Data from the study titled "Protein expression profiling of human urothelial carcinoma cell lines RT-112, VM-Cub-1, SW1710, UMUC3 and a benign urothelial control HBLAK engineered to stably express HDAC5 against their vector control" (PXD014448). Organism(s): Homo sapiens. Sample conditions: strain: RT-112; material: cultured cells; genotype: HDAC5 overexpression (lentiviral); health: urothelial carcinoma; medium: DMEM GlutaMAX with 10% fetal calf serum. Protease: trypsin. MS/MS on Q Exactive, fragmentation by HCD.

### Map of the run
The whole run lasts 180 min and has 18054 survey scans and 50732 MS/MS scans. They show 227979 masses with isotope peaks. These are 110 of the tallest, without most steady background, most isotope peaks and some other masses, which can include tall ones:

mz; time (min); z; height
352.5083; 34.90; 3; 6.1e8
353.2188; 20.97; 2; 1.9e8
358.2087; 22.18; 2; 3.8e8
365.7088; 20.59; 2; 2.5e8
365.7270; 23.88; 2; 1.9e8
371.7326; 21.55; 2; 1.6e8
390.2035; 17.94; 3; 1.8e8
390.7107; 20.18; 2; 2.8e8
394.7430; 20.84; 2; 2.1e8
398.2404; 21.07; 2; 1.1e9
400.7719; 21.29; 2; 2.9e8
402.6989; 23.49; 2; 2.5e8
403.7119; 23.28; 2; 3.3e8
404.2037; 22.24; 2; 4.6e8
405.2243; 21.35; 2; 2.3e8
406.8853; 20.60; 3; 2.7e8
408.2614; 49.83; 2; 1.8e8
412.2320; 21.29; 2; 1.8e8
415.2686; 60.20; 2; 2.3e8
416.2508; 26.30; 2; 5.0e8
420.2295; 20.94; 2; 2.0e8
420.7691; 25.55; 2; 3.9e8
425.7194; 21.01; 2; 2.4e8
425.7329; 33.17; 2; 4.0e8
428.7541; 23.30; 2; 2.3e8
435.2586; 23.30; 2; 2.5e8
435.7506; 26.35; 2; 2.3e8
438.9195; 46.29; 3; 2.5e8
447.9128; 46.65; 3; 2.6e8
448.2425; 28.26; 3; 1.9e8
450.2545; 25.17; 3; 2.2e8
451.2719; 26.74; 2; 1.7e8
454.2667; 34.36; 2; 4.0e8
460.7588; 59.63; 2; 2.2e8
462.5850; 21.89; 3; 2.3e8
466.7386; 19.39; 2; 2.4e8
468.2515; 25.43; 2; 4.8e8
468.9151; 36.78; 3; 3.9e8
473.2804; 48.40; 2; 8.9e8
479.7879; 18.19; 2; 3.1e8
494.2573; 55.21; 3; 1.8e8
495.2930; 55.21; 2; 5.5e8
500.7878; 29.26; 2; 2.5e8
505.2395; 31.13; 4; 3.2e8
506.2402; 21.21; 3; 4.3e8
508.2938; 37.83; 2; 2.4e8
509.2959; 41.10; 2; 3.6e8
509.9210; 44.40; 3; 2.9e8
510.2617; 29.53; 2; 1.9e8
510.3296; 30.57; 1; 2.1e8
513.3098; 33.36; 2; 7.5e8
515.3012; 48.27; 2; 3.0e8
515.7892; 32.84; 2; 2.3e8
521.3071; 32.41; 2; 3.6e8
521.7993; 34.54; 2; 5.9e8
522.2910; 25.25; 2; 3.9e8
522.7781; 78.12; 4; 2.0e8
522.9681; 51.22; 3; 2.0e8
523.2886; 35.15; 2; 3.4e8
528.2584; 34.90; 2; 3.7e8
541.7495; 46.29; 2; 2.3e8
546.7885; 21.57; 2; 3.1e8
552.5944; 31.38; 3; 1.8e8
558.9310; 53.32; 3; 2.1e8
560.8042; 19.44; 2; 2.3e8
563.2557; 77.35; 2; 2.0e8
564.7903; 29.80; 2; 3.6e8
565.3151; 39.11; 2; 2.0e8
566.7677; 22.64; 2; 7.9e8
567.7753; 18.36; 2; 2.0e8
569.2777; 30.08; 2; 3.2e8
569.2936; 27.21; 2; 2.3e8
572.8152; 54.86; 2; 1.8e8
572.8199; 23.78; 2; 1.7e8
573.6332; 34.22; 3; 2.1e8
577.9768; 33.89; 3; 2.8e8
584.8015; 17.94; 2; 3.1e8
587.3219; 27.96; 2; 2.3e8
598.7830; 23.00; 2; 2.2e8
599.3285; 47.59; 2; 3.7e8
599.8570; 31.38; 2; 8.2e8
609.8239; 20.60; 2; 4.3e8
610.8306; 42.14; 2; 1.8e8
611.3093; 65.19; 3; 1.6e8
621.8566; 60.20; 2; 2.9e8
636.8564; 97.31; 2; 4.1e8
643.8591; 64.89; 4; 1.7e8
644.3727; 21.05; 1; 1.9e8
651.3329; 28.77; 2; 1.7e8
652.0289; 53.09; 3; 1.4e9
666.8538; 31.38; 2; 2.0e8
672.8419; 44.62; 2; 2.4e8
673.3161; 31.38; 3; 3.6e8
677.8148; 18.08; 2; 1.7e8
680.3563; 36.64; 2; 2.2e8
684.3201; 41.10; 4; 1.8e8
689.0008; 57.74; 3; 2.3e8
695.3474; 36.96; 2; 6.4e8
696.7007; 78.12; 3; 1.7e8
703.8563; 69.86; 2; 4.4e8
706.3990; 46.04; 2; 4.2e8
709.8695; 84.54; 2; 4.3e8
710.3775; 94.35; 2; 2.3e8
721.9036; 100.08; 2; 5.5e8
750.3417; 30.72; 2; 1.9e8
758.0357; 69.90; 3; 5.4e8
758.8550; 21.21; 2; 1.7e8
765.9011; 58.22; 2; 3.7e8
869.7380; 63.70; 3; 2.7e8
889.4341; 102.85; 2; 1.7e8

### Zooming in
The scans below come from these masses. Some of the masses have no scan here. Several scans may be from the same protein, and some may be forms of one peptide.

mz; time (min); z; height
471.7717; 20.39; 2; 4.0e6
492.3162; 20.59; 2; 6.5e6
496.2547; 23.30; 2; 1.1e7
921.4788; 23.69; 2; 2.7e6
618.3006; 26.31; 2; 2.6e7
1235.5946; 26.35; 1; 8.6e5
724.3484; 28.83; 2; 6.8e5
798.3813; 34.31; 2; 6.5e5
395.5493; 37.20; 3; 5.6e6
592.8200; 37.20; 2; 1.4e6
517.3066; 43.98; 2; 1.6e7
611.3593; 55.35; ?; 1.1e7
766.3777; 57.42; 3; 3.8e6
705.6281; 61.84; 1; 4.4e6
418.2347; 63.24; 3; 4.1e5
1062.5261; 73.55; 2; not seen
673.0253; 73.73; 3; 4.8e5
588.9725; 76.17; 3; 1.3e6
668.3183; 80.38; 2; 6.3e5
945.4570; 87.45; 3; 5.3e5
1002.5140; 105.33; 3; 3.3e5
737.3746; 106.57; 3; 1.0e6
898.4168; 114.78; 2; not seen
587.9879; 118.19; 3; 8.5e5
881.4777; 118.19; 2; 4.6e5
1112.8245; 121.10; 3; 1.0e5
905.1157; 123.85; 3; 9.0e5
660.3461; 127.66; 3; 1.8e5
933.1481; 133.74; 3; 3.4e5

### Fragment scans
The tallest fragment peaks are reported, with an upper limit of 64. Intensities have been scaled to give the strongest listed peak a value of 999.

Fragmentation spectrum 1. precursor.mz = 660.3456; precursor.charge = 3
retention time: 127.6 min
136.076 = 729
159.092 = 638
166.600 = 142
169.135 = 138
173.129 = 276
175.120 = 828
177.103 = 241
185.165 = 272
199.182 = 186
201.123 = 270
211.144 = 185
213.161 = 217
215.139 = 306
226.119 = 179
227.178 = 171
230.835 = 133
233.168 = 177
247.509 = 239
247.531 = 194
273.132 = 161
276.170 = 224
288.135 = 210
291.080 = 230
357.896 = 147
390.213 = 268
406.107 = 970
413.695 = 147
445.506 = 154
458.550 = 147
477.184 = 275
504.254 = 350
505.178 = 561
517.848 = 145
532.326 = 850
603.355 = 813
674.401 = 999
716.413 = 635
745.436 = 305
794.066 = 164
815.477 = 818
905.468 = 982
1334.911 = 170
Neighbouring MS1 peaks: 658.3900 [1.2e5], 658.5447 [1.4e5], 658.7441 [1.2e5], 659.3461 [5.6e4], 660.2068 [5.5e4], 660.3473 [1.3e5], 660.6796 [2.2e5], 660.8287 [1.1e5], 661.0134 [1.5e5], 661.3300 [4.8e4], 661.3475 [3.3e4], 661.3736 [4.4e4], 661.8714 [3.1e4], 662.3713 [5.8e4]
Suggested sequence: AGEWVGFTLLC[Carbamidomethyl]AAAPLFR - probable, 90%
Peak identities:
159.092 Imm-W
175.120 y1
532.326 y4
674.401 y6
745.436 y7
905.468 y8

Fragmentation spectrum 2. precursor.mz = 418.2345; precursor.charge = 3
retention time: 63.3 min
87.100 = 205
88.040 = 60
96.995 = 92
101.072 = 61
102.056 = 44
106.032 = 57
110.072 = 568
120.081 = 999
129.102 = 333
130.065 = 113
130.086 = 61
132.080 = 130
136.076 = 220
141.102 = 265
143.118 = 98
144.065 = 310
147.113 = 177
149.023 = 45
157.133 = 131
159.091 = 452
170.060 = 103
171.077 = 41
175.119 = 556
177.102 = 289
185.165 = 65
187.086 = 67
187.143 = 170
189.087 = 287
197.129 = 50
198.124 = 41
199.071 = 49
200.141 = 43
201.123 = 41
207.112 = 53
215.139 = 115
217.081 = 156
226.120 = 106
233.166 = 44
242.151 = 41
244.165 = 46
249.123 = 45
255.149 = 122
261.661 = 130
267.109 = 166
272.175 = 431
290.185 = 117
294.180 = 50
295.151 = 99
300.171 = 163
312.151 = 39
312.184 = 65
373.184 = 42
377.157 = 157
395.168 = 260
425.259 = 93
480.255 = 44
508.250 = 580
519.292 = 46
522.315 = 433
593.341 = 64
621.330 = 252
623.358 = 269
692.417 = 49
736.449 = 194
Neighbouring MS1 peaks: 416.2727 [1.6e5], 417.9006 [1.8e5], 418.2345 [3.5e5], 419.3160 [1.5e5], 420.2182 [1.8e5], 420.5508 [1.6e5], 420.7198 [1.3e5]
Suggested sequence: DTLWLTPLHR as its M+1 isotope - probable, 90%
Peak identities:
88.040 a1
110.072 Imm-H
159.091 Imm-W
175.119 y1
189.087 a2
199.071 b2-H2O
217.081 b2
261.661 y4²⁺
295.151 y2-NH3
312.151 b3-H2O
312.184 y2
425.259 y3
522.315 y4
623.358 y5
736.449 y6

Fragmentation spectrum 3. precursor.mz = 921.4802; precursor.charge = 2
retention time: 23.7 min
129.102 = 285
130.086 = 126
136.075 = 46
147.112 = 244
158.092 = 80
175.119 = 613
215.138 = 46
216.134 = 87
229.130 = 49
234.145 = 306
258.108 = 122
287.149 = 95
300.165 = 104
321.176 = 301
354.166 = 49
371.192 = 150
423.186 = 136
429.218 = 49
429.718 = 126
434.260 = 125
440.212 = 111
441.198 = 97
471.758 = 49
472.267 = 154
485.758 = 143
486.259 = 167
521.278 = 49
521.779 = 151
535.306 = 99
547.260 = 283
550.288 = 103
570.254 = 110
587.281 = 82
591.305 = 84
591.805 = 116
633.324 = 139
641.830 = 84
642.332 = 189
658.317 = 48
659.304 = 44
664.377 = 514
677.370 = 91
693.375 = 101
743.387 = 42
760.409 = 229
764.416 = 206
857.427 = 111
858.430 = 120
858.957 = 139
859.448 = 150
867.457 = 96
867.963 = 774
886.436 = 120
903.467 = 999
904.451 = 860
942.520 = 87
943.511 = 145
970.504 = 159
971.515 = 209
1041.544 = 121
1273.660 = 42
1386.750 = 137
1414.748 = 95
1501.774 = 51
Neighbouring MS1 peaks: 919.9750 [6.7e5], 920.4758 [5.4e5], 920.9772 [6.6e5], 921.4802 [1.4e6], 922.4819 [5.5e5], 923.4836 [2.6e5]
Suggested sequence: NADVKNVYMLATTVSSK as its M+1 isotope - likely, 70%
Peak identities:
129.102 y1-H2O
130.086 y1-NH3
136.075 Imm-Y
147.112 y1
158.092 a2
216.134 y2-H2O
234.145 y2
321.176 y3
591.805 y11-NH3²⁺
693.375 y7
886.436 b8-H2O
904.451 b8

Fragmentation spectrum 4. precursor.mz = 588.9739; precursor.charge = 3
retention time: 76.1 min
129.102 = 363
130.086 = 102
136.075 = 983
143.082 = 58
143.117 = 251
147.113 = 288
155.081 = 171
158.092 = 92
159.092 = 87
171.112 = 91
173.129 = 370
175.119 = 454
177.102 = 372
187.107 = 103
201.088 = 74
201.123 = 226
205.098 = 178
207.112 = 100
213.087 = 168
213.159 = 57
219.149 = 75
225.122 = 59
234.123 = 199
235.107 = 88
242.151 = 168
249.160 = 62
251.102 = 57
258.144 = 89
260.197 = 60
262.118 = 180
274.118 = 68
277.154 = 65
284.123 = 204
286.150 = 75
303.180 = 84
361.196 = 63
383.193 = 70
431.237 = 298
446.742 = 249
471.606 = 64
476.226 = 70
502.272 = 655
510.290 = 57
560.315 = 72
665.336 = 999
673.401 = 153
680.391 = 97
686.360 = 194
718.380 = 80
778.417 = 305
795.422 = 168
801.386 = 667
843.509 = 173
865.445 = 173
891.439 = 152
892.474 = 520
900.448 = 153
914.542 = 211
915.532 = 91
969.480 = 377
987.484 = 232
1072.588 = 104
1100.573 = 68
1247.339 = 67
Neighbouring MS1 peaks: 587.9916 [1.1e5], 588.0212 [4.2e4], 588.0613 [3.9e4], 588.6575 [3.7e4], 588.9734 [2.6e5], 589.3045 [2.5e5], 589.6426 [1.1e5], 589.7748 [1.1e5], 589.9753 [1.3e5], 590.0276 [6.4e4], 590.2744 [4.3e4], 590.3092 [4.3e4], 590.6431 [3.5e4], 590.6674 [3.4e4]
Suggested sequence: N[Deamidated]GFRPLDVSLYAQQR - confident, 98%
Peak identities:
136.075 Imm-Y
158.092 y1-NH3
173.129 internal SL-CO
175.119 y1
177.102 internal GF-CO
187.107 internal VS
201.123 internal SL
205.098 internal GF
207.112 internal YA-CO
235.107 internal YA
249.160 internal LY-CO
277.154 internal LY
286.150 y2-NH3
303.180 y2
361.196 internal GFR
431.237 y3
476.226 b4
502.272 y4
665.336 y5
686.360 b6
778.417 y6
801.386 b7
865.445 y7
900.448 b8
969.480 b9-H2O
987.484 b9
1100.573 b10

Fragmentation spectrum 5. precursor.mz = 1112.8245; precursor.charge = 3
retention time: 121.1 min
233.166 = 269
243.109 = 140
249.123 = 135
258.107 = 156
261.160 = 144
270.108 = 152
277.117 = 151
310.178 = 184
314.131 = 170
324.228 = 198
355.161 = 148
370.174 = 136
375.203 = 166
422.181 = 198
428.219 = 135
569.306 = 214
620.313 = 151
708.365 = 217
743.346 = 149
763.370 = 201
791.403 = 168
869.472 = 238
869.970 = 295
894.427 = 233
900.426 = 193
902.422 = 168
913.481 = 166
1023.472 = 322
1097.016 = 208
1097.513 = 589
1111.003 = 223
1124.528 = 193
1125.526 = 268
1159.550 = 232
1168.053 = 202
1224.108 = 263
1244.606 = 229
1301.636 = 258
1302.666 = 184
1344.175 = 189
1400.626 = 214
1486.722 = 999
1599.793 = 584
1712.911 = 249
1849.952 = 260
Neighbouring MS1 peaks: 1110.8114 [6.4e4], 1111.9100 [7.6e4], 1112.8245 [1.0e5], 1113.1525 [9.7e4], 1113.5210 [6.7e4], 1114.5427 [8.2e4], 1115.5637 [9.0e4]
Suggested sequence: FINC[Carbamidomethyl]EFAYNDNWFITFETEADAQQAYK as its M+1 isotope - possible, 55%; FINC[Carbamidomethyl]EFAYNDN[Deamidated]WFITFETEADAQQAYK - unlikely, 15%; FINC[Carbamidomethyl]EFAYN[Deamidated]DNWFITFETEADAQQAYK - unlikely, 15%
The extra dalton could be deamidation or an isotope peak.
Peak identities, assuming the first:
233.166 a2
261.160 b2
310.178 y2
375.203 b3
620.313 y5-NH3
708.365 y6
894.427 y8
1023.472 y9
1124.528 y10
1125.526 y10 isotope
1400.626 y12

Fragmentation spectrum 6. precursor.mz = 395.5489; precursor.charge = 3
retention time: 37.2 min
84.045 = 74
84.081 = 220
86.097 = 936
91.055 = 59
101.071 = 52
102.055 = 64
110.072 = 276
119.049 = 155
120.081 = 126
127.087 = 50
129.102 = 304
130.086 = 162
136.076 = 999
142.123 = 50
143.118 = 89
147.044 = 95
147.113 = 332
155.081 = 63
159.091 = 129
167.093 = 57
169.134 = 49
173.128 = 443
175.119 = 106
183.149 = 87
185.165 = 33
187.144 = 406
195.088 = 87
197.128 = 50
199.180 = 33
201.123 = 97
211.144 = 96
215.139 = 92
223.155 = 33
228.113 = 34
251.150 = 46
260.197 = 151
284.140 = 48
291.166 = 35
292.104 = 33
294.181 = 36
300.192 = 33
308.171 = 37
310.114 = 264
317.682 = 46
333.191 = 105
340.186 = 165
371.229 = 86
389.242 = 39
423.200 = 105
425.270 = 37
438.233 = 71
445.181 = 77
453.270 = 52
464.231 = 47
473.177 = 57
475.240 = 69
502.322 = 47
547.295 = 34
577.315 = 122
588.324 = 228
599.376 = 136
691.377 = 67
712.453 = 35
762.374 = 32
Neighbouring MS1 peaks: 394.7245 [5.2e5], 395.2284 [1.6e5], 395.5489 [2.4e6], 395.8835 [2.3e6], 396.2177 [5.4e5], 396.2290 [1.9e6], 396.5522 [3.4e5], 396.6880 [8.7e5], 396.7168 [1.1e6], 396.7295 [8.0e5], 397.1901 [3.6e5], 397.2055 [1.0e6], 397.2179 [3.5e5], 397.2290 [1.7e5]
Suggested sequence: YDGHLPIEIK - confident, 99%
Peak identities:
84.045 Imm-E-H2O
84.081 Imm-K-NH3
86.097 Imm-L/I
102.055 Imm-E
110.072 Imm-H
129.102 y1-H2O
130.086 y1-NH3
136.076 Imm-Y
147.113 y1
167.093 internal GH-CO
183.149 internal LP-CO
195.088 internal GH
211.144 internal LP
223.155 internal HL-CO
251.150 internal HL
260.197 y2
300.192 y5²⁺
308.171 internal GHL
310.114 internal DGH
340.186 internal PIE
371.229 y3-H2O
389.242 y3
423.200 internal DGHL
445.181 a4
453.270 internal LPIE
473.177 b4
502.322 y4
599.376 y5
712.453 y6

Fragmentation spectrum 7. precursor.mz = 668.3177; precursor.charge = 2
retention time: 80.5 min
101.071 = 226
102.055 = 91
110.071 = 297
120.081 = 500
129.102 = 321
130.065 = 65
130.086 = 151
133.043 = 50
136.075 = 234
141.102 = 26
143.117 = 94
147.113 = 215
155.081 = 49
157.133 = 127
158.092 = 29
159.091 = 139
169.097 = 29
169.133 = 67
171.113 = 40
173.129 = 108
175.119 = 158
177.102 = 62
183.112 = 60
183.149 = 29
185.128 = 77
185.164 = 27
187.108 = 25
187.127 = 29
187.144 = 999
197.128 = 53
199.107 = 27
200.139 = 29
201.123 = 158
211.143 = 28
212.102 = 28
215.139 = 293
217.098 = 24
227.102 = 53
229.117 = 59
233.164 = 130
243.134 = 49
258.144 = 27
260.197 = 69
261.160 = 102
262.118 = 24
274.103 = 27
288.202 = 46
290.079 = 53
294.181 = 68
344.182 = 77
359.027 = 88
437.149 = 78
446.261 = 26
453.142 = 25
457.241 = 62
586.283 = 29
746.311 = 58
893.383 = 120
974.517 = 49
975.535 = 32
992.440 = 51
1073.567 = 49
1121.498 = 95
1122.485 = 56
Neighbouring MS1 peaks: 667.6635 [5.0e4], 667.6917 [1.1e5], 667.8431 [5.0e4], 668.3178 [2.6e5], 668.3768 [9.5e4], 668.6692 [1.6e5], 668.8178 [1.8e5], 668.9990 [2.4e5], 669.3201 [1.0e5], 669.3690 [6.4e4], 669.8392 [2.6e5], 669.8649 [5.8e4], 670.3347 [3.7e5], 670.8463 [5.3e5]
Suggested sequence: TIEVFC[Carbamidomethyl]EYFK - confident, 99%
Peak identities:
102.055 Imm-E
120.081 Imm-F
129.102 y1-H2O
130.086 y1-NH3
133.043 Imm-C(cam)
136.075 Imm-Y
147.113 y1
187.144 a2
197.128 b2-H2O
201.123 internal EV-CO
215.139 b2
229.117 internal EV
243.134 internal IE
290.079 internal C[Carbamidomethyl]E
294.181 y2
344.182 b3
437.149 internal FC[Carbamidomethyl]E
453.142 internal C[Carbamidomethyl]EY
457.241 y3
586.283 y4
746.311 y5
893.383 y6
992.440 y7
1121.498 y8

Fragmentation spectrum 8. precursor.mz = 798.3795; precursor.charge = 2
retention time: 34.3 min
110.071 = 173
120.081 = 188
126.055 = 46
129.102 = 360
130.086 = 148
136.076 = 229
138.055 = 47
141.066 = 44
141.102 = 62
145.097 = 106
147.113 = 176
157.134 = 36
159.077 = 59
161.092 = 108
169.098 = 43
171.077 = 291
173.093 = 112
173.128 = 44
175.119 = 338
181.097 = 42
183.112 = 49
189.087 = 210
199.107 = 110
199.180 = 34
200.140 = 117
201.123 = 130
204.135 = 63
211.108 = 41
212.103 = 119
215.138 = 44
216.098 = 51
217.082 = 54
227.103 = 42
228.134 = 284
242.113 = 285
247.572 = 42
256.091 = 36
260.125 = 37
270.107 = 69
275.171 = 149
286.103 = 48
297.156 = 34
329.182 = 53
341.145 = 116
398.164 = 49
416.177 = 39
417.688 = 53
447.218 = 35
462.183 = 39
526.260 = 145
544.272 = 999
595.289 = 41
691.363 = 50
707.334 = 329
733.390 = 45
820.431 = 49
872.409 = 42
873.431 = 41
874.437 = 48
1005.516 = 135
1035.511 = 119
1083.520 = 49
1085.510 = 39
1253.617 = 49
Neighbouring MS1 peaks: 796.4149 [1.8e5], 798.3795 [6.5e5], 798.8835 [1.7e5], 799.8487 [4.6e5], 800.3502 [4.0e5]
Suggested sequence: TSASDVTNIYPGDAGK - confident, 99%
Peak identities:
129.102 y1-H2O
130.086 y1-NH3
136.076 Imm-Y
141.066 internal SA-H2O
147.113 y1
159.077 internal SA
161.092 a2
171.077 b2-H2O
173.128 internal VT-CO
183.112 internal VT-H2O
189.087 b2
200.140 internal NI-CO
201.123 internal VT
204.135 y2
216.098 internal TN
228.134 internal NI
242.113 b3-H2O
260.125 b3
270.107 internal PGD
275.171 y3
329.182 internal TNI
341.145 internal PGDA
398.164 internal PGDAG
447.218 y5
462.183 b5
526.260 y6-H2O
544.272 y6
707.334 y7
1035.511 y10

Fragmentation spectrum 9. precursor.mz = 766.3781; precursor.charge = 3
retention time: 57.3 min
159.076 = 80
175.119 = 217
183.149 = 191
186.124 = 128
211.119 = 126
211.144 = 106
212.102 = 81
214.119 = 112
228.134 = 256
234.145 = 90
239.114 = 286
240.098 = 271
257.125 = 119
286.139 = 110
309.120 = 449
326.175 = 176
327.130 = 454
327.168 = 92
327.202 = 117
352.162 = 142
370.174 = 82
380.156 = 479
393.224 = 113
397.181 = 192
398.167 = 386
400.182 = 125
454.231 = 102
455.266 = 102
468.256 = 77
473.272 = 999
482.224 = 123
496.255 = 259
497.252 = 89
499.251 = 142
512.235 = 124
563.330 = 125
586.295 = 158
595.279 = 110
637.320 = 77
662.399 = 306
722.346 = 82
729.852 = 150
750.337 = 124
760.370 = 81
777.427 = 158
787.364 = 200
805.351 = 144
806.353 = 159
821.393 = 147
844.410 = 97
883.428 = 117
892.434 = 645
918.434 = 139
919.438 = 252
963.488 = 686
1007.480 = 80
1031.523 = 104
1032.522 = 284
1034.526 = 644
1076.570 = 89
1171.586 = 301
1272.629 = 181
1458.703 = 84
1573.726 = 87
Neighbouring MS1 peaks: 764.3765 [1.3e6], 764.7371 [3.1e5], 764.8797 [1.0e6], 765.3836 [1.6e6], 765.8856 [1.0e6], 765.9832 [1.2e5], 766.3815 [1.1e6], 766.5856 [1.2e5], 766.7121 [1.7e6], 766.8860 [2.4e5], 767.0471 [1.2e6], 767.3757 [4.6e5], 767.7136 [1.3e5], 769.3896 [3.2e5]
Suggested sequence: QQSAVPLDGETHAGEDVAVFAR - confident, 99%
Peak identities:
159.076 internal SA
175.119 y1
183.149 internal PL-CO
211.144 internal PL
239.114 b2-H2O
240.098 b2-NH3
257.125 b2
327.130 b3-NH3
393.224 y3
397.181 b4-H2O
398.167 b4-NH3
496.255 b5-H2O
512.235 internal PLDGE
563.330 y5
586.295 y11²⁺
662.399 y6
729.852 y14²⁺
760.370 precursor-H2O³⁺
777.427 y7
787.364 y15²⁺
883.428 y17-H2O²⁺
892.434 y17²⁺
963.488 y9
1007.480 b10-H2O
1034.526 y10
1171.586 y11
1272.629 y12
1458.703 y14
1573.726 y15
Likely also present: GDINVLLC[Carbamidomethyl]GDPGTAK/2 at m/z 765.38, with b3 286.139, b4 400.182, y5 473.272, b5 499.251, y8 805.351, y9 918.434, y10 1031.523

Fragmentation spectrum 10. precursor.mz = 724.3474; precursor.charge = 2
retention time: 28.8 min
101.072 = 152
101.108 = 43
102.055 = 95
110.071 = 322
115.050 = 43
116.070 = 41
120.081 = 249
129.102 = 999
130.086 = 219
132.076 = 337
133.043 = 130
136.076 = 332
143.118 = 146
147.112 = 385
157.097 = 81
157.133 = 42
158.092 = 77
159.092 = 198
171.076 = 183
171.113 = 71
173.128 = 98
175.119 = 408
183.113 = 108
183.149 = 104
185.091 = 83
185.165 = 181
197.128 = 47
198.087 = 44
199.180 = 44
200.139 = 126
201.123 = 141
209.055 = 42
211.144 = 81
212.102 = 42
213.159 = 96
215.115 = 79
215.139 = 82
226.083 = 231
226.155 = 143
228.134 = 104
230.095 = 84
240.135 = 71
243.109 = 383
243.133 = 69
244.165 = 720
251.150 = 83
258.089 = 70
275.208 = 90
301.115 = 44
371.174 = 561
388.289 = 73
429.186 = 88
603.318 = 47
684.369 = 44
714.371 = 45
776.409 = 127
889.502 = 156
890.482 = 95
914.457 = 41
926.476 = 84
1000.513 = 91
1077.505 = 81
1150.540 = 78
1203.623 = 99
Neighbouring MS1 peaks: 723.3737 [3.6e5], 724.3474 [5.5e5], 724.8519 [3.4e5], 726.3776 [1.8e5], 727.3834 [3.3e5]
Suggested sequence: C[Carbamidomethyl]PLYEAN[Deamidated]GQAVPK - probable, 90%
Peak identities:
101.072 Imm-Q
101.108 Imm-K
102.055 Imm-E
129.102 y1-H2O
130.086 y1-NH3
133.043 a1
136.076 Imm-Y
147.112 y1
226.155 y2-H2O
230.095 a2
244.165 y2
258.089 b2
301.115 internal N[Deamidated]GQ
371.174 b3
714.371 y7
914.457 y9
1077.505 y10

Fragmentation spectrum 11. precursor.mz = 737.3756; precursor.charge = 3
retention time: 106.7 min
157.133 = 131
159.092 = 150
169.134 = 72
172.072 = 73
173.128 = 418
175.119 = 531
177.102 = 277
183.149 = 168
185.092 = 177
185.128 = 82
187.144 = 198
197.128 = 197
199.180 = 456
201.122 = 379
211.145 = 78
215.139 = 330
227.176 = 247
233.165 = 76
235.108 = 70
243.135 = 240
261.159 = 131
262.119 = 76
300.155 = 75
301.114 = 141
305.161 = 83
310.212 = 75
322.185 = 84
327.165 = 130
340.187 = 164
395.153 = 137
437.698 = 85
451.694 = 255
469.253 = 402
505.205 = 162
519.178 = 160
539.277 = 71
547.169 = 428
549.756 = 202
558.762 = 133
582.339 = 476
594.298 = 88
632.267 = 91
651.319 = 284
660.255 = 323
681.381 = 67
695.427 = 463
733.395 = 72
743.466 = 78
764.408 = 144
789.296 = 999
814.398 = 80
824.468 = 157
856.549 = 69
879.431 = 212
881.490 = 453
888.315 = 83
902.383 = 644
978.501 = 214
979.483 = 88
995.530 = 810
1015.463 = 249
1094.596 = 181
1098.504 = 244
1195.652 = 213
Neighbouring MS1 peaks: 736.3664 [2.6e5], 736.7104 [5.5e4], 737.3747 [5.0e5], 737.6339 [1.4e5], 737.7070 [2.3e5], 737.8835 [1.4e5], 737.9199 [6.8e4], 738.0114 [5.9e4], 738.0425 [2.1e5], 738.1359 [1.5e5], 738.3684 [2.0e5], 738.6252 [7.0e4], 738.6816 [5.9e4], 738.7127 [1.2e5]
Suggested sequence: C[Pyro-carbamidomethyl]HEHIEILTVNGELLFFR - likely, 70%
Peak identities:
172.072 internal NG
173.128 internal TV-CO
175.119 y1
187.144 internal LT-CO
197.128 internal LT-H2O
199.180 internal IL-CO
201.122 internal TV
215.139 internal LT
227.176 internal IL
233.165 internal LF-CO
243.135 internal IE
261.159 internal LF
300.155 internal GEL
301.114 internal NGE
305.161 y2-NH3
322.185 y2
395.153 b6²⁺
451.694 b7²⁺
469.253 y3
519.178 a4
547.169 b4
549.756 b9-H2O²⁺
558.762 b9²⁺
582.339 y4
660.255 b5
695.427 y5
789.296 b6
824.468 y6
881.490 y7
902.383 b7
978.501 y8-NH3
995.530 y8
1015.463 b8
1094.596 y9
1098.504 b9-H2O
1195.652 y10

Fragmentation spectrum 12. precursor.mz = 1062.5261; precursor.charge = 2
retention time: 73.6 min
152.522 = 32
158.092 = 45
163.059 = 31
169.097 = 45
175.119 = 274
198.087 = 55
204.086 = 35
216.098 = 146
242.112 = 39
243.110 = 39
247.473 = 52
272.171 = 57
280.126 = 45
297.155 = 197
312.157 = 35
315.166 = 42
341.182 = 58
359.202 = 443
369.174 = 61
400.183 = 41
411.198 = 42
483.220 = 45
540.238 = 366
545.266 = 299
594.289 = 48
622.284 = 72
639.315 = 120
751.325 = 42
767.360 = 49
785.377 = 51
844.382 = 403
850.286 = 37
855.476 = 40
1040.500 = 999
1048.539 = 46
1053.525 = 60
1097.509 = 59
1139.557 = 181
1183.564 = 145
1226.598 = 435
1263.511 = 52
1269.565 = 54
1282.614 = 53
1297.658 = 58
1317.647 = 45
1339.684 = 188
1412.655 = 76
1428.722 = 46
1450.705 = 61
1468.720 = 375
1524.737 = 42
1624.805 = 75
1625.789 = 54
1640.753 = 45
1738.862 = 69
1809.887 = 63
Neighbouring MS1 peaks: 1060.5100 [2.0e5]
Suggested sequence: QSVANGVEISVPVPSDADSPR - probable, 90%
Peak identities:
158.092 y1-NH3
175.119 y1
198.087 b2-H2O
216.098 b2
243.110 internal ANG
272.171 y2
297.155 b3-H2O
315.166 b3
359.202 y3
369.174 b4-NH3
400.183 internal NGVE
483.220 b5-NH3
540.238 b6-NH3
545.266 y5
639.315 b7-NH3
767.360 b8-H2O
785.377 b8
844.382 y8
1040.500 y10
1053.525 precursor-H2O²⁺
1139.557 y11
1226.598 y12
1339.684 y13
1450.705 y14-H2O
1468.720 y14
1624.805 y16
1738.862 y17
1809.887 y18

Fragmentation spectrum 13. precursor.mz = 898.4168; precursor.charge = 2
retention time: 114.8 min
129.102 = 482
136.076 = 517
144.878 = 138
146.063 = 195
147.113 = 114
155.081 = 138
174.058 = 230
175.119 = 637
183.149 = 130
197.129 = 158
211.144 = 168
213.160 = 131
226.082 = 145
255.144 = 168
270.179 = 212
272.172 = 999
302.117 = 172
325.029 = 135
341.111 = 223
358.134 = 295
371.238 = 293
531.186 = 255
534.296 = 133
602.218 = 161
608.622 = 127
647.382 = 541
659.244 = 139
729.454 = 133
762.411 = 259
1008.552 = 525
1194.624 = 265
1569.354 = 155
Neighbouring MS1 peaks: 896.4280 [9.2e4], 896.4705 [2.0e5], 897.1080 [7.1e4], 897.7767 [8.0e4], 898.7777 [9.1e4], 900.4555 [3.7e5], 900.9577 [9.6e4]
Suggested sequence: [Acetyl]-MQNDAGEFVDLYVPR - confident, 99%
Peak identities:
136.076 Imm-Y
146.063 a1
174.058 b1
175.119 y1
197.129 internal VP
255.144 y2-NH3
272.172 y2
302.117 b2
358.134 internal QND
371.238 y3
531.186 b4
534.296 y4
602.218 b5
647.382 y5
659.244 b6
762.411 y6
1008.552 y8
1194.624 y10

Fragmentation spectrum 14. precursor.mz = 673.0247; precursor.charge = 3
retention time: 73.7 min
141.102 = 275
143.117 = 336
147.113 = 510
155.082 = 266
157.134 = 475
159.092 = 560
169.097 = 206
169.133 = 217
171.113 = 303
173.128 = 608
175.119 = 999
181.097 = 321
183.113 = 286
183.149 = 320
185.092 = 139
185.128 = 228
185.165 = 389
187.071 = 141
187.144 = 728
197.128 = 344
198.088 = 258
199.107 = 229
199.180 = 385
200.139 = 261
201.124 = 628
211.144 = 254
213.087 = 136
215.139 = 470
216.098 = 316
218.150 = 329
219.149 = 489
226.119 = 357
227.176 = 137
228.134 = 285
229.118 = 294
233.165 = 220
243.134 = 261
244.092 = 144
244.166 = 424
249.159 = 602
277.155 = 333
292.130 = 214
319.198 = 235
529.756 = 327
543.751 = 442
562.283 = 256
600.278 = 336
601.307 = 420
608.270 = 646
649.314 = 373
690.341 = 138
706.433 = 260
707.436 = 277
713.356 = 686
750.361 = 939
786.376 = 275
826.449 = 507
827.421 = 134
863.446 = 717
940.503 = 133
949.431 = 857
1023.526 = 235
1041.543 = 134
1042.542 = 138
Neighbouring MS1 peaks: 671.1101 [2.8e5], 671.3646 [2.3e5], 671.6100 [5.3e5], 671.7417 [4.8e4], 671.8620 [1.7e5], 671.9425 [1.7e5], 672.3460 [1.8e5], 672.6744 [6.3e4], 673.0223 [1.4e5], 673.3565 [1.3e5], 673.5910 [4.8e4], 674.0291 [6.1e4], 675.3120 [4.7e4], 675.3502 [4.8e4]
Suggested sequence: YGHELLINTLITSGADTAK - confident, 99%
Peak identities:
147.113 y1
198.088 internal SGA-H2O
200.139 y2-H2O
201.124 y2-NH3
216.098 internal SGA
218.150 y2
244.092 internal GAD
319.198 y3
562.283 y6
600.278 b5
649.314 y7
713.356 b6
750.361 y8
826.449 b7
863.446 y9
1023.526 b9-H2O
1041.543 b9
1042.542 b9 isotope

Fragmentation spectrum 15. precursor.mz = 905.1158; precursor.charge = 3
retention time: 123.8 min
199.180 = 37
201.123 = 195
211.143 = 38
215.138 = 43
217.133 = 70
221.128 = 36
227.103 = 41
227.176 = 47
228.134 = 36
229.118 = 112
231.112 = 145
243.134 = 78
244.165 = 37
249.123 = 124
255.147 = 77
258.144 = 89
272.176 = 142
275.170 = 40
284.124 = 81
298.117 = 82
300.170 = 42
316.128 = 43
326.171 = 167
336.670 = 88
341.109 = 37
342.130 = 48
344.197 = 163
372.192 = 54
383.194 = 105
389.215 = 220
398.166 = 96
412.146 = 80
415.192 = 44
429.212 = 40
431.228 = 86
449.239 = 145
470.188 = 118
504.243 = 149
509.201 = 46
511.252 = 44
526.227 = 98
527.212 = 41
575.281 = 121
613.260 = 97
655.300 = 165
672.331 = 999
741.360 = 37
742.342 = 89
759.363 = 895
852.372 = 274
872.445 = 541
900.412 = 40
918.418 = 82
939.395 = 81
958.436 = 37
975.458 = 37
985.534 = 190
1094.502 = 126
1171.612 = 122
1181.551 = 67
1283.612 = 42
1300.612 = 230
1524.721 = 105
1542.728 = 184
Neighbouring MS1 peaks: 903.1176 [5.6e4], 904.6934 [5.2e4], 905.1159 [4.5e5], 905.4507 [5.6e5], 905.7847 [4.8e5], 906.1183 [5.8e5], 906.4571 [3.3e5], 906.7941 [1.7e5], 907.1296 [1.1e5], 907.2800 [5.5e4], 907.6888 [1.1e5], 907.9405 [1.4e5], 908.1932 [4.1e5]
Suggested sequence: FTLSPEDQGPLDIEWLISPADNQK - confident, 99%
Peak identities:
199.180 internal LI-CO
201.123 internal LS
211.143 internal PL
215.138 internal TL
221.128 a2
227.103 internal PE
227.176 internal LI
229.118 internal LD
231.112 b2-H2O
243.134 internal IE
249.123 b2
258.144 y2-NH3
272.176 internal WL-CO
275.170 y2
284.124 internal PAD
298.117 internal EW-H2O
300.170 internal WL
316.128 internal EW
326.171 internal PLD
336.670 y6²⁺
342.130 internal PED
344.197 b3-H2O
372.192 y3-NH3
383.194 internal GPLD
389.215 y3
398.166 internal DQGP
429.212 internal IEW
431.228 b4-H2O
449.239 b4
470.188 internal PEDQ
504.243 y4
526.227 internal PADNQ
527.212 internal PEDQG
575.281 y5
655.300 y6-NH3
672.331 y6
741.360 y7-H2O
742.342 y7-NH3
759.363 y7
872.445 y8
900.412 b8-H2O
918.418 b8
975.458 b9
985.534 y9
1171.612 y10
1300.612 b12
1524.721 b14-H2O
1542.728 b14

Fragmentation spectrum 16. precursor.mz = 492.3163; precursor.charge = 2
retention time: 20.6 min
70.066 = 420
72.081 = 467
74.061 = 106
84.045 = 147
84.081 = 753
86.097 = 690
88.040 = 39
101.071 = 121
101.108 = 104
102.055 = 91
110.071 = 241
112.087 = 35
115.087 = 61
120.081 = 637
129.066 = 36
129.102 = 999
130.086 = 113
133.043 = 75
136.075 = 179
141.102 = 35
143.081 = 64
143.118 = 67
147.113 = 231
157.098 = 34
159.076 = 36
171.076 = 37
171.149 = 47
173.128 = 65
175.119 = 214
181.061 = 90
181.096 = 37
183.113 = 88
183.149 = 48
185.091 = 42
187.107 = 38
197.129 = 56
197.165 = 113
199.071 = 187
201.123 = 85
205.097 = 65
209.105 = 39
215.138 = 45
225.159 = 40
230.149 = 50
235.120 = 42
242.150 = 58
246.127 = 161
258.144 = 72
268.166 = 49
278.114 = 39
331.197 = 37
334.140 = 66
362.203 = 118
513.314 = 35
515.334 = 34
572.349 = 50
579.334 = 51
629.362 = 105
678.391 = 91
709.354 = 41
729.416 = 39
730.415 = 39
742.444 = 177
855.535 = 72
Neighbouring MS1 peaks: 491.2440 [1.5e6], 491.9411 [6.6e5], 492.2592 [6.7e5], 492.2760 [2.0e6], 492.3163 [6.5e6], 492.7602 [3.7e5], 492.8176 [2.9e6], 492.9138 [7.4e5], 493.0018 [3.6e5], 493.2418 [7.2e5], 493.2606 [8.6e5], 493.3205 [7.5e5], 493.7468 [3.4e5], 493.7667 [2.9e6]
Suggested sequence: KLLGPISQK - confident, 99%
Peak identities:
70.066 Imm-P
84.045 Imm-Q-NH3
84.081 Imm-K-NH3
86.097 Imm-L/I
101.071 Imm-Q
101.108 a1
129.102 y1-H2O
130.086 y1-NH3
147.113 y1
225.159 b2-NH3
258.144 y2-NH3
268.166 internal LGP
362.203 y3
572.349 y5
629.362 y6
742.444 y7
855.535 y8

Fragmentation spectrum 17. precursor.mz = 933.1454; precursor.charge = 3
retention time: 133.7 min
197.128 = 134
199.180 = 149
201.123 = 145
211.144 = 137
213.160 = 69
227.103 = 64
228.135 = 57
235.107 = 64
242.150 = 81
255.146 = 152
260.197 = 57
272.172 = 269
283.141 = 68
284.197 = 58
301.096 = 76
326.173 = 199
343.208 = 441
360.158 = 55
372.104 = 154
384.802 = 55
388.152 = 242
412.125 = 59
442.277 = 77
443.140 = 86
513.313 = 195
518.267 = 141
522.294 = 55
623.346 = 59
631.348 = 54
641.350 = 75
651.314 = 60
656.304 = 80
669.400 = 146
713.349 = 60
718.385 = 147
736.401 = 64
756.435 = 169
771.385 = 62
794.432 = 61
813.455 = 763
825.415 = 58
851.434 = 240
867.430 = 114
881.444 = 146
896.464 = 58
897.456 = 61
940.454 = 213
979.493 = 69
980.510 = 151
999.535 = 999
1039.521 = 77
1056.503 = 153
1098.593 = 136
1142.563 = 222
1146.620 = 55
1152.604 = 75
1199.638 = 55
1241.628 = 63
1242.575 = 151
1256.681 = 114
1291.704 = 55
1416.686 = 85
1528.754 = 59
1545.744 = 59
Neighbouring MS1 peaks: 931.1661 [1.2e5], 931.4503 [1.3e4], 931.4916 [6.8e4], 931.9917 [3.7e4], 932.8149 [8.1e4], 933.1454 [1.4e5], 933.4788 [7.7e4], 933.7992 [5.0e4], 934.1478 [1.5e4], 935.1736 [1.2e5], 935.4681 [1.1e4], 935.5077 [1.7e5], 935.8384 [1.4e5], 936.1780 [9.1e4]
Suggested sequence: DSGPLWAAAAVLVEC[Carbamidomethyl]GTVWGSGVAVAPR as its M+1 isotope - confident, 99%
Peak identities:
201.123 internal TV
211.144 internal PL
213.160 internal VL
228.135 internal GVA
242.150 internal AAV
255.146 y2-NH3
272.172 y2
284.197 internal AVL
343.208 y3
442.277 y4
513.313 y5
656.304 b6
669.400 y7
756.435 y8
813.455 y9
940.454 b10
999.535 y10
1039.521 b11
1098.593 y11
1152.604 b12
1199.638 y12
1256.681 y13
1416.686 y14
1545.744 y15

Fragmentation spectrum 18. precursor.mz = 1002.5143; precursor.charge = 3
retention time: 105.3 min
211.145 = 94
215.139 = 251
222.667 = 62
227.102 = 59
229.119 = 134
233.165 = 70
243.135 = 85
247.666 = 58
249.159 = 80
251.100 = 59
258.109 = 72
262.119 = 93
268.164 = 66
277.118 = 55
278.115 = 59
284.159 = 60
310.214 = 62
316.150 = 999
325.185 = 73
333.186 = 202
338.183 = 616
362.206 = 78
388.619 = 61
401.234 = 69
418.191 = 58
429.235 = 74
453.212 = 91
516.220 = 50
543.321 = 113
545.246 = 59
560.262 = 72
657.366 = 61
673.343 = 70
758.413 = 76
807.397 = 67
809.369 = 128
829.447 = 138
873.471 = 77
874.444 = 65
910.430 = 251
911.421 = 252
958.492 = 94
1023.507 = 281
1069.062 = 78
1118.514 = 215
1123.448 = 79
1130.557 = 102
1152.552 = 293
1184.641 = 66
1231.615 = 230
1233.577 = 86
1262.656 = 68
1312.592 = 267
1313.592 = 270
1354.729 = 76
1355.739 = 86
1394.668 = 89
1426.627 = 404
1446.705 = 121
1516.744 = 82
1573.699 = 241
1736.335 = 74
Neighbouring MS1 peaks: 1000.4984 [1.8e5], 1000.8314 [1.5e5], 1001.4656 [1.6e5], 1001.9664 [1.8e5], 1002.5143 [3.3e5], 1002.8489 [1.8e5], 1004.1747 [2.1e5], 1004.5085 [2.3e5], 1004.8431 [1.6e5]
Suggested sequence: TLFFKGPINYSLAGTYIC[Carbamidomethyl]EATNPIGTR as its M+1 isotope - probable, 85%
Peak identities:
215.139 b2
333.186 y3
362.206 b3
543.321 y5
657.366 y6
758.413 y7
829.447 y8
958.492 y9
1118.514 y10
1231.615 y11
1394.668 y12

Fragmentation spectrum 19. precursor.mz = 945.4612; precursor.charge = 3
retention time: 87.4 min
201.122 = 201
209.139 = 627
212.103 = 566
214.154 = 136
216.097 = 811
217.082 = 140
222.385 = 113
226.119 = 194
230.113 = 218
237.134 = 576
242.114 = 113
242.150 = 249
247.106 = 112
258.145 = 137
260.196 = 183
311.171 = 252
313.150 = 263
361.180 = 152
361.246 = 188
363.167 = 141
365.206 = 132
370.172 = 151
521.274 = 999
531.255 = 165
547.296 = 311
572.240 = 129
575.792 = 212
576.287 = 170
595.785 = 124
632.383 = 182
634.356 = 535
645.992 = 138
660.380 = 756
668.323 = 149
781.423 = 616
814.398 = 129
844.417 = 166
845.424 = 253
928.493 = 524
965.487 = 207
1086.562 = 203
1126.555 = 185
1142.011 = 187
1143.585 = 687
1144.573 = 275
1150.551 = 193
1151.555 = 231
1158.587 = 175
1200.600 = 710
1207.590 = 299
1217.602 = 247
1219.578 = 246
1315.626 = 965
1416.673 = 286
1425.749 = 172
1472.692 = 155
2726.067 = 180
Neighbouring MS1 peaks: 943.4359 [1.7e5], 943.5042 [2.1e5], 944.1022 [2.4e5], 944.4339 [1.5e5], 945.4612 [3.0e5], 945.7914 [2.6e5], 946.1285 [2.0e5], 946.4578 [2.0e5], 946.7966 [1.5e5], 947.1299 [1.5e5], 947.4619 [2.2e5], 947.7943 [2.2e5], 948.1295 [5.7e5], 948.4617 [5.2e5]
Suggested sequence: HVGPGVLSM[Oxidation]ANAGPNTN[Deamidated]GSQFFIC[Carbamidomethyl]TIK - confident, 98%
Peak identities:
201.122 internal LS
209.139 a2
212.103 internal PN
216.097 internal NT
217.082 internal TN[Deamidated]
226.119 internal AGP
237.134 b2
260.196 y2
311.171 internal VGPG
313.150 internal PNT
361.246 y3
363.167 internal SQF
365.206 b8-H2O²⁺
370.172 internal GPNT
521.274 y4
531.255 b11-H2O²⁺
547.296 b6
575.792 b12²⁺
595.785 b13-NH3²⁺
632.383 a7
634.356 y5
660.380 b7
781.423 y6
814.398 y14²⁺
928.493 y7
965.487 b10
1086.562 b12-CH4SO
1126.555 y9-NH3
1143.585 y9
1150.551 b12
1151.555 b12 isotope
1200.600 y10
1207.590 b13
1315.626 y11
1416.673 y12

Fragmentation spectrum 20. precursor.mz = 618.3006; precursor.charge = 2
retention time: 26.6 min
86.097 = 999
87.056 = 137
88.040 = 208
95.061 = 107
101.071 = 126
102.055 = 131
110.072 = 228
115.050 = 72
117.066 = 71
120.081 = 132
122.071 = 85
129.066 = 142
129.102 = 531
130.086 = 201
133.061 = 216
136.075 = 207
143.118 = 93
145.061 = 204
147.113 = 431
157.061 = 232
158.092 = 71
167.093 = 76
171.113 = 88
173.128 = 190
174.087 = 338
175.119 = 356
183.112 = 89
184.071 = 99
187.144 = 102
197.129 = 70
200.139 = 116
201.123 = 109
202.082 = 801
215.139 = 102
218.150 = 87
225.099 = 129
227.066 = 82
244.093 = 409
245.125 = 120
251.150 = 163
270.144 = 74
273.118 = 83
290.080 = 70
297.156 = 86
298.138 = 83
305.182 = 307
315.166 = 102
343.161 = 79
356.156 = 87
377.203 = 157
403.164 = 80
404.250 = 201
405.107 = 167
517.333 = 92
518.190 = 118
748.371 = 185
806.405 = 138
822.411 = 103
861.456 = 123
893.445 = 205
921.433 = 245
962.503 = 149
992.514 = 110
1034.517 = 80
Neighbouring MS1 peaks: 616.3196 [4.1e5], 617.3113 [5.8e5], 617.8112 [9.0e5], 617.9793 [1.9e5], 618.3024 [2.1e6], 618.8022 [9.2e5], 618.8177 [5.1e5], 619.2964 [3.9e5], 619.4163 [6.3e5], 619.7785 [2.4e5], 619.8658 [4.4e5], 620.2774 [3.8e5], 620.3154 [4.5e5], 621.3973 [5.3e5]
Suggested sequence: NSLDC[Carbamidomethyl]EIVSAK - confident, 99%
Peak identities:
86.097 Imm-L/I
87.056 a1
88.040 Imm-D
102.055 Imm-E
129.102 y1-H2O
130.086 y1-NH3
147.113 y1
174.087 a2
184.071 b2-H2O
200.139 y2-H2O
201.123 y2-NH3
202.082 b2
218.150 y2
290.080 internal C[Carbamidomethyl]E
297.156 b3-H2O
298.138 b3-NH3
305.182 y3
315.166 b3
403.164 internal C[Carbamidomethyl]EI
404.250 y4
405.107 internal DC[Carbamidomethyl]E
517.333 y5
518.190 internal LDC[Carbamidomethyl]E
806.405 y7
921.433 y8
1034.517 y9

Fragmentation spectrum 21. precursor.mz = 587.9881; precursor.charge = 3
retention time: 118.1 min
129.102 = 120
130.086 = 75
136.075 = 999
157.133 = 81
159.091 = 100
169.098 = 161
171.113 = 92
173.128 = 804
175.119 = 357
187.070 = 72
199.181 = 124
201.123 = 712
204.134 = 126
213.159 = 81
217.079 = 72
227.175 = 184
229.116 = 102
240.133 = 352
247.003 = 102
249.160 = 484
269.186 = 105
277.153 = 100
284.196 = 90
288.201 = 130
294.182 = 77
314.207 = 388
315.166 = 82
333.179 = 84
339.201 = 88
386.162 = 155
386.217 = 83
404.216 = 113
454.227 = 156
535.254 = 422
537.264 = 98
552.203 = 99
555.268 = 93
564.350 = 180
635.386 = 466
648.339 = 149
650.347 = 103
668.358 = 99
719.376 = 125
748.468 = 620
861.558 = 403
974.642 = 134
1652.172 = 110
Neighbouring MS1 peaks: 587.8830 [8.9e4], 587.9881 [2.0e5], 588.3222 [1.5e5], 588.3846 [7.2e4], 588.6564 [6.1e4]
Suggested sequence: LYPAAVDTIVAIMAEGK - probable, 90%
Peak identities:
129.102 y1-H2O
130.086 y1-NH3
136.075 Imm-Y
204.134 y2
240.133 internal PAA
249.160 a2
277.153 b2
284.196 internal IVA
315.166 y3-H2O
333.179 y3
339.201 internal PAAV
404.216 y4
454.227 internal PAAVD
535.254 y5
648.339 y6
650.347 y13-H2O²⁺
719.376 y7
Likely also present: SLLLLAYLIR/2 at m/z 587.88, with y1 175.119, b2 201.123, y2 288.201, b3 314.207, y4 564.350, y5 635.386, y6 748.468, y7 861.558, y8 974.642

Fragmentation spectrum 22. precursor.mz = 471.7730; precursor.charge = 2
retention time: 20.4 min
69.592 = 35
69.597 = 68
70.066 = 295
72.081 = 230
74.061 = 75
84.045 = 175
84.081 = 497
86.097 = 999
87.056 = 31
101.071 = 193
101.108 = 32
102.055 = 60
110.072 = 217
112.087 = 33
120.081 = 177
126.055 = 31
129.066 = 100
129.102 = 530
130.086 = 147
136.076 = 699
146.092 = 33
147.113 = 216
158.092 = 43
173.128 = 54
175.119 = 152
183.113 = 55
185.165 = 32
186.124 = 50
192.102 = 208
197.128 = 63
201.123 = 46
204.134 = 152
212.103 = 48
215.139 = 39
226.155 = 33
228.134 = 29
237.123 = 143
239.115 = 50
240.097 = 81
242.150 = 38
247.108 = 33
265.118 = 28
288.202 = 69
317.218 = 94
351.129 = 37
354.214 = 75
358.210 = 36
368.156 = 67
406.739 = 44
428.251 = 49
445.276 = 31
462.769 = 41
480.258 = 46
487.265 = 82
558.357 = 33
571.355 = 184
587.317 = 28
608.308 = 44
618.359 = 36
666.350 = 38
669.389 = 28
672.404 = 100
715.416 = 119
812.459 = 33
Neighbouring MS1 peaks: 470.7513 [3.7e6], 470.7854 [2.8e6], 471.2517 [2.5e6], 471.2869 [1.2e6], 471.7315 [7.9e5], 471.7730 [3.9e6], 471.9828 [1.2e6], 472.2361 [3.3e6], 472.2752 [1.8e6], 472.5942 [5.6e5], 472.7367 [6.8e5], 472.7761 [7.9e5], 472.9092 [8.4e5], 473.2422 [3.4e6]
Suggested sequence: QQQLQLGK - confident, 99%
Peak identities:
84.045 Imm-Q-NH3
84.081 Imm-K-NH3
86.097 Imm-L/I
101.071 a1
101.108 Imm-K
129.102 y1-H2O
130.086 y1-NH3
147.113 y1
186.124 y2-H2O
204.134 y2
239.115 b2-H2O
240.097 b2-NH3
317.218 y3
368.156 b3-NH3
428.251 y4-NH3
445.276 y4
462.769 precursor-H2O²⁺
480.258 b4-H2O
558.357 y5
608.308 b5-H2O
669.389 y6-NH3

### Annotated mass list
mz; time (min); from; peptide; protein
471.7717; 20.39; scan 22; QQQLQLGK; HDAC5
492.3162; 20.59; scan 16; KLLGPISQK; HDAC5
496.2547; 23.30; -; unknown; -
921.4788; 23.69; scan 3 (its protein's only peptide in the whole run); NADVKNVYMLATTVSSK as its M+1 isotope (uncertain); PGM2L1, if the peptide is right (rests on one peptide)
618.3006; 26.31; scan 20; NSLDC[Carbamidomethyl]EIVSAK; CAP1
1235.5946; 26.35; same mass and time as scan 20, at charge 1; NSLDC[Carbamidomethyl]EIVSAK; CAP1
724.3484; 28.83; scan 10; C[Carbamidomethyl]PLYEAN[Deamidated]GQAVPK; KDM1A
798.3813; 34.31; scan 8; TSASDVTNIYPGDAGK; RAB3GAP1
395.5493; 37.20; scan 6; YDGHLPIEIK; NAMPT
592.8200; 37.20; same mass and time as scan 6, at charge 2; YDGHLPIEIK; NAMPT
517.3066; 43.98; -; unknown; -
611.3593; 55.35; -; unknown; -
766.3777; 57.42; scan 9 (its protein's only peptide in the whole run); QQSAVPLDGETHAGEDVAVFAR; ALPG (rests on one peptide)
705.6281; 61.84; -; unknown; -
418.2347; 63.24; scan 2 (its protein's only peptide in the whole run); DTLWLTPLHR as its M+1 isotope; ANKRD52 (rests on one peptide)
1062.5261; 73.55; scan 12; QSVANGVEISVPVPSDADSPR; AP1M2
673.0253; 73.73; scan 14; YGHELLINTLITSGADTAK; ANKRD28 (or a close relative)
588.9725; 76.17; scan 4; N[Deamidated]GFRPLDVSLYAQQR; LARP4B
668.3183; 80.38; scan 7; TIEVFC[Carbamidomethyl]EYFK; AP1M2
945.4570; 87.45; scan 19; HVGPGVLSM[Oxidation]ANAGPNTN[Deamidated]GSQFFIC[Carbamidomethyl]TIK; PPIF
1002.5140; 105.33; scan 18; TLFFKGPINYSLAGTYIC[Carbamidomethyl]EATNPIGTR as its M+1 isotope; NECTIN1
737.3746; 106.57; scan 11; C[Pyro-carbamidomethyl]HEHIEILTVNGELLFFR (uncertain); MCTS1, if the peptide is right
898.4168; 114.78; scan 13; [Acetyl]-MQNDAGEFVDLYVPR; RPS21
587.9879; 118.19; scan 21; LYPAAVDTIVAIMAEGK; MCTS1
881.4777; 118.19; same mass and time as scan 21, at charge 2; LYPAAVDTIVAIMAEGK; MCTS1
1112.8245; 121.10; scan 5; FINC[Carbamidomethyl]EFAYNDNWFITFETEADAQQAYK as its M+1 isotope (uncertain); LARP4B
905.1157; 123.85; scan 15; FTLSPEDQGPLDIEWLISPADNQK; CXADR
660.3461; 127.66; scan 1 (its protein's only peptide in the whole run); AGEWVGFTLLC[Carbamidomethyl]AAAPLFR; TYSND1 (rests on one peptide)
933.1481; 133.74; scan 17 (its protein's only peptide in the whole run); DSGPLWAAAAVLVEC[Carbamidomethyl]GTVWGSGVAVAPR as its M+1 isotope; TYSND1 (rests on one peptide)

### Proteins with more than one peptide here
- Scans 1 and 17: 2 peptides of Peroxisomal leader peptide-processing protease (TYSND1, Q2T9J0). These scans cover residues 287-304 and 338-365 of its 566 residues.
- Scans 4 and 5: 2 peptides of La-related protein 4B (LARP4B, Q92615). These scans cover residues 264-290 and 322-336 of its 738 residues.
- Scans 7 and 12: 2 peptides of AP-1 complex subunit mu-2 (AP1M2, Q9Y6Q5). These scans cover residues 87-96 and 304-324 of its 423 residues.
- Scans 16 and 22: 2 peptides of Histone deacetylase 5 (HDAC5, Q9UQL6). These scans cover residues 526-533 and 766-774 of its 1122 residues.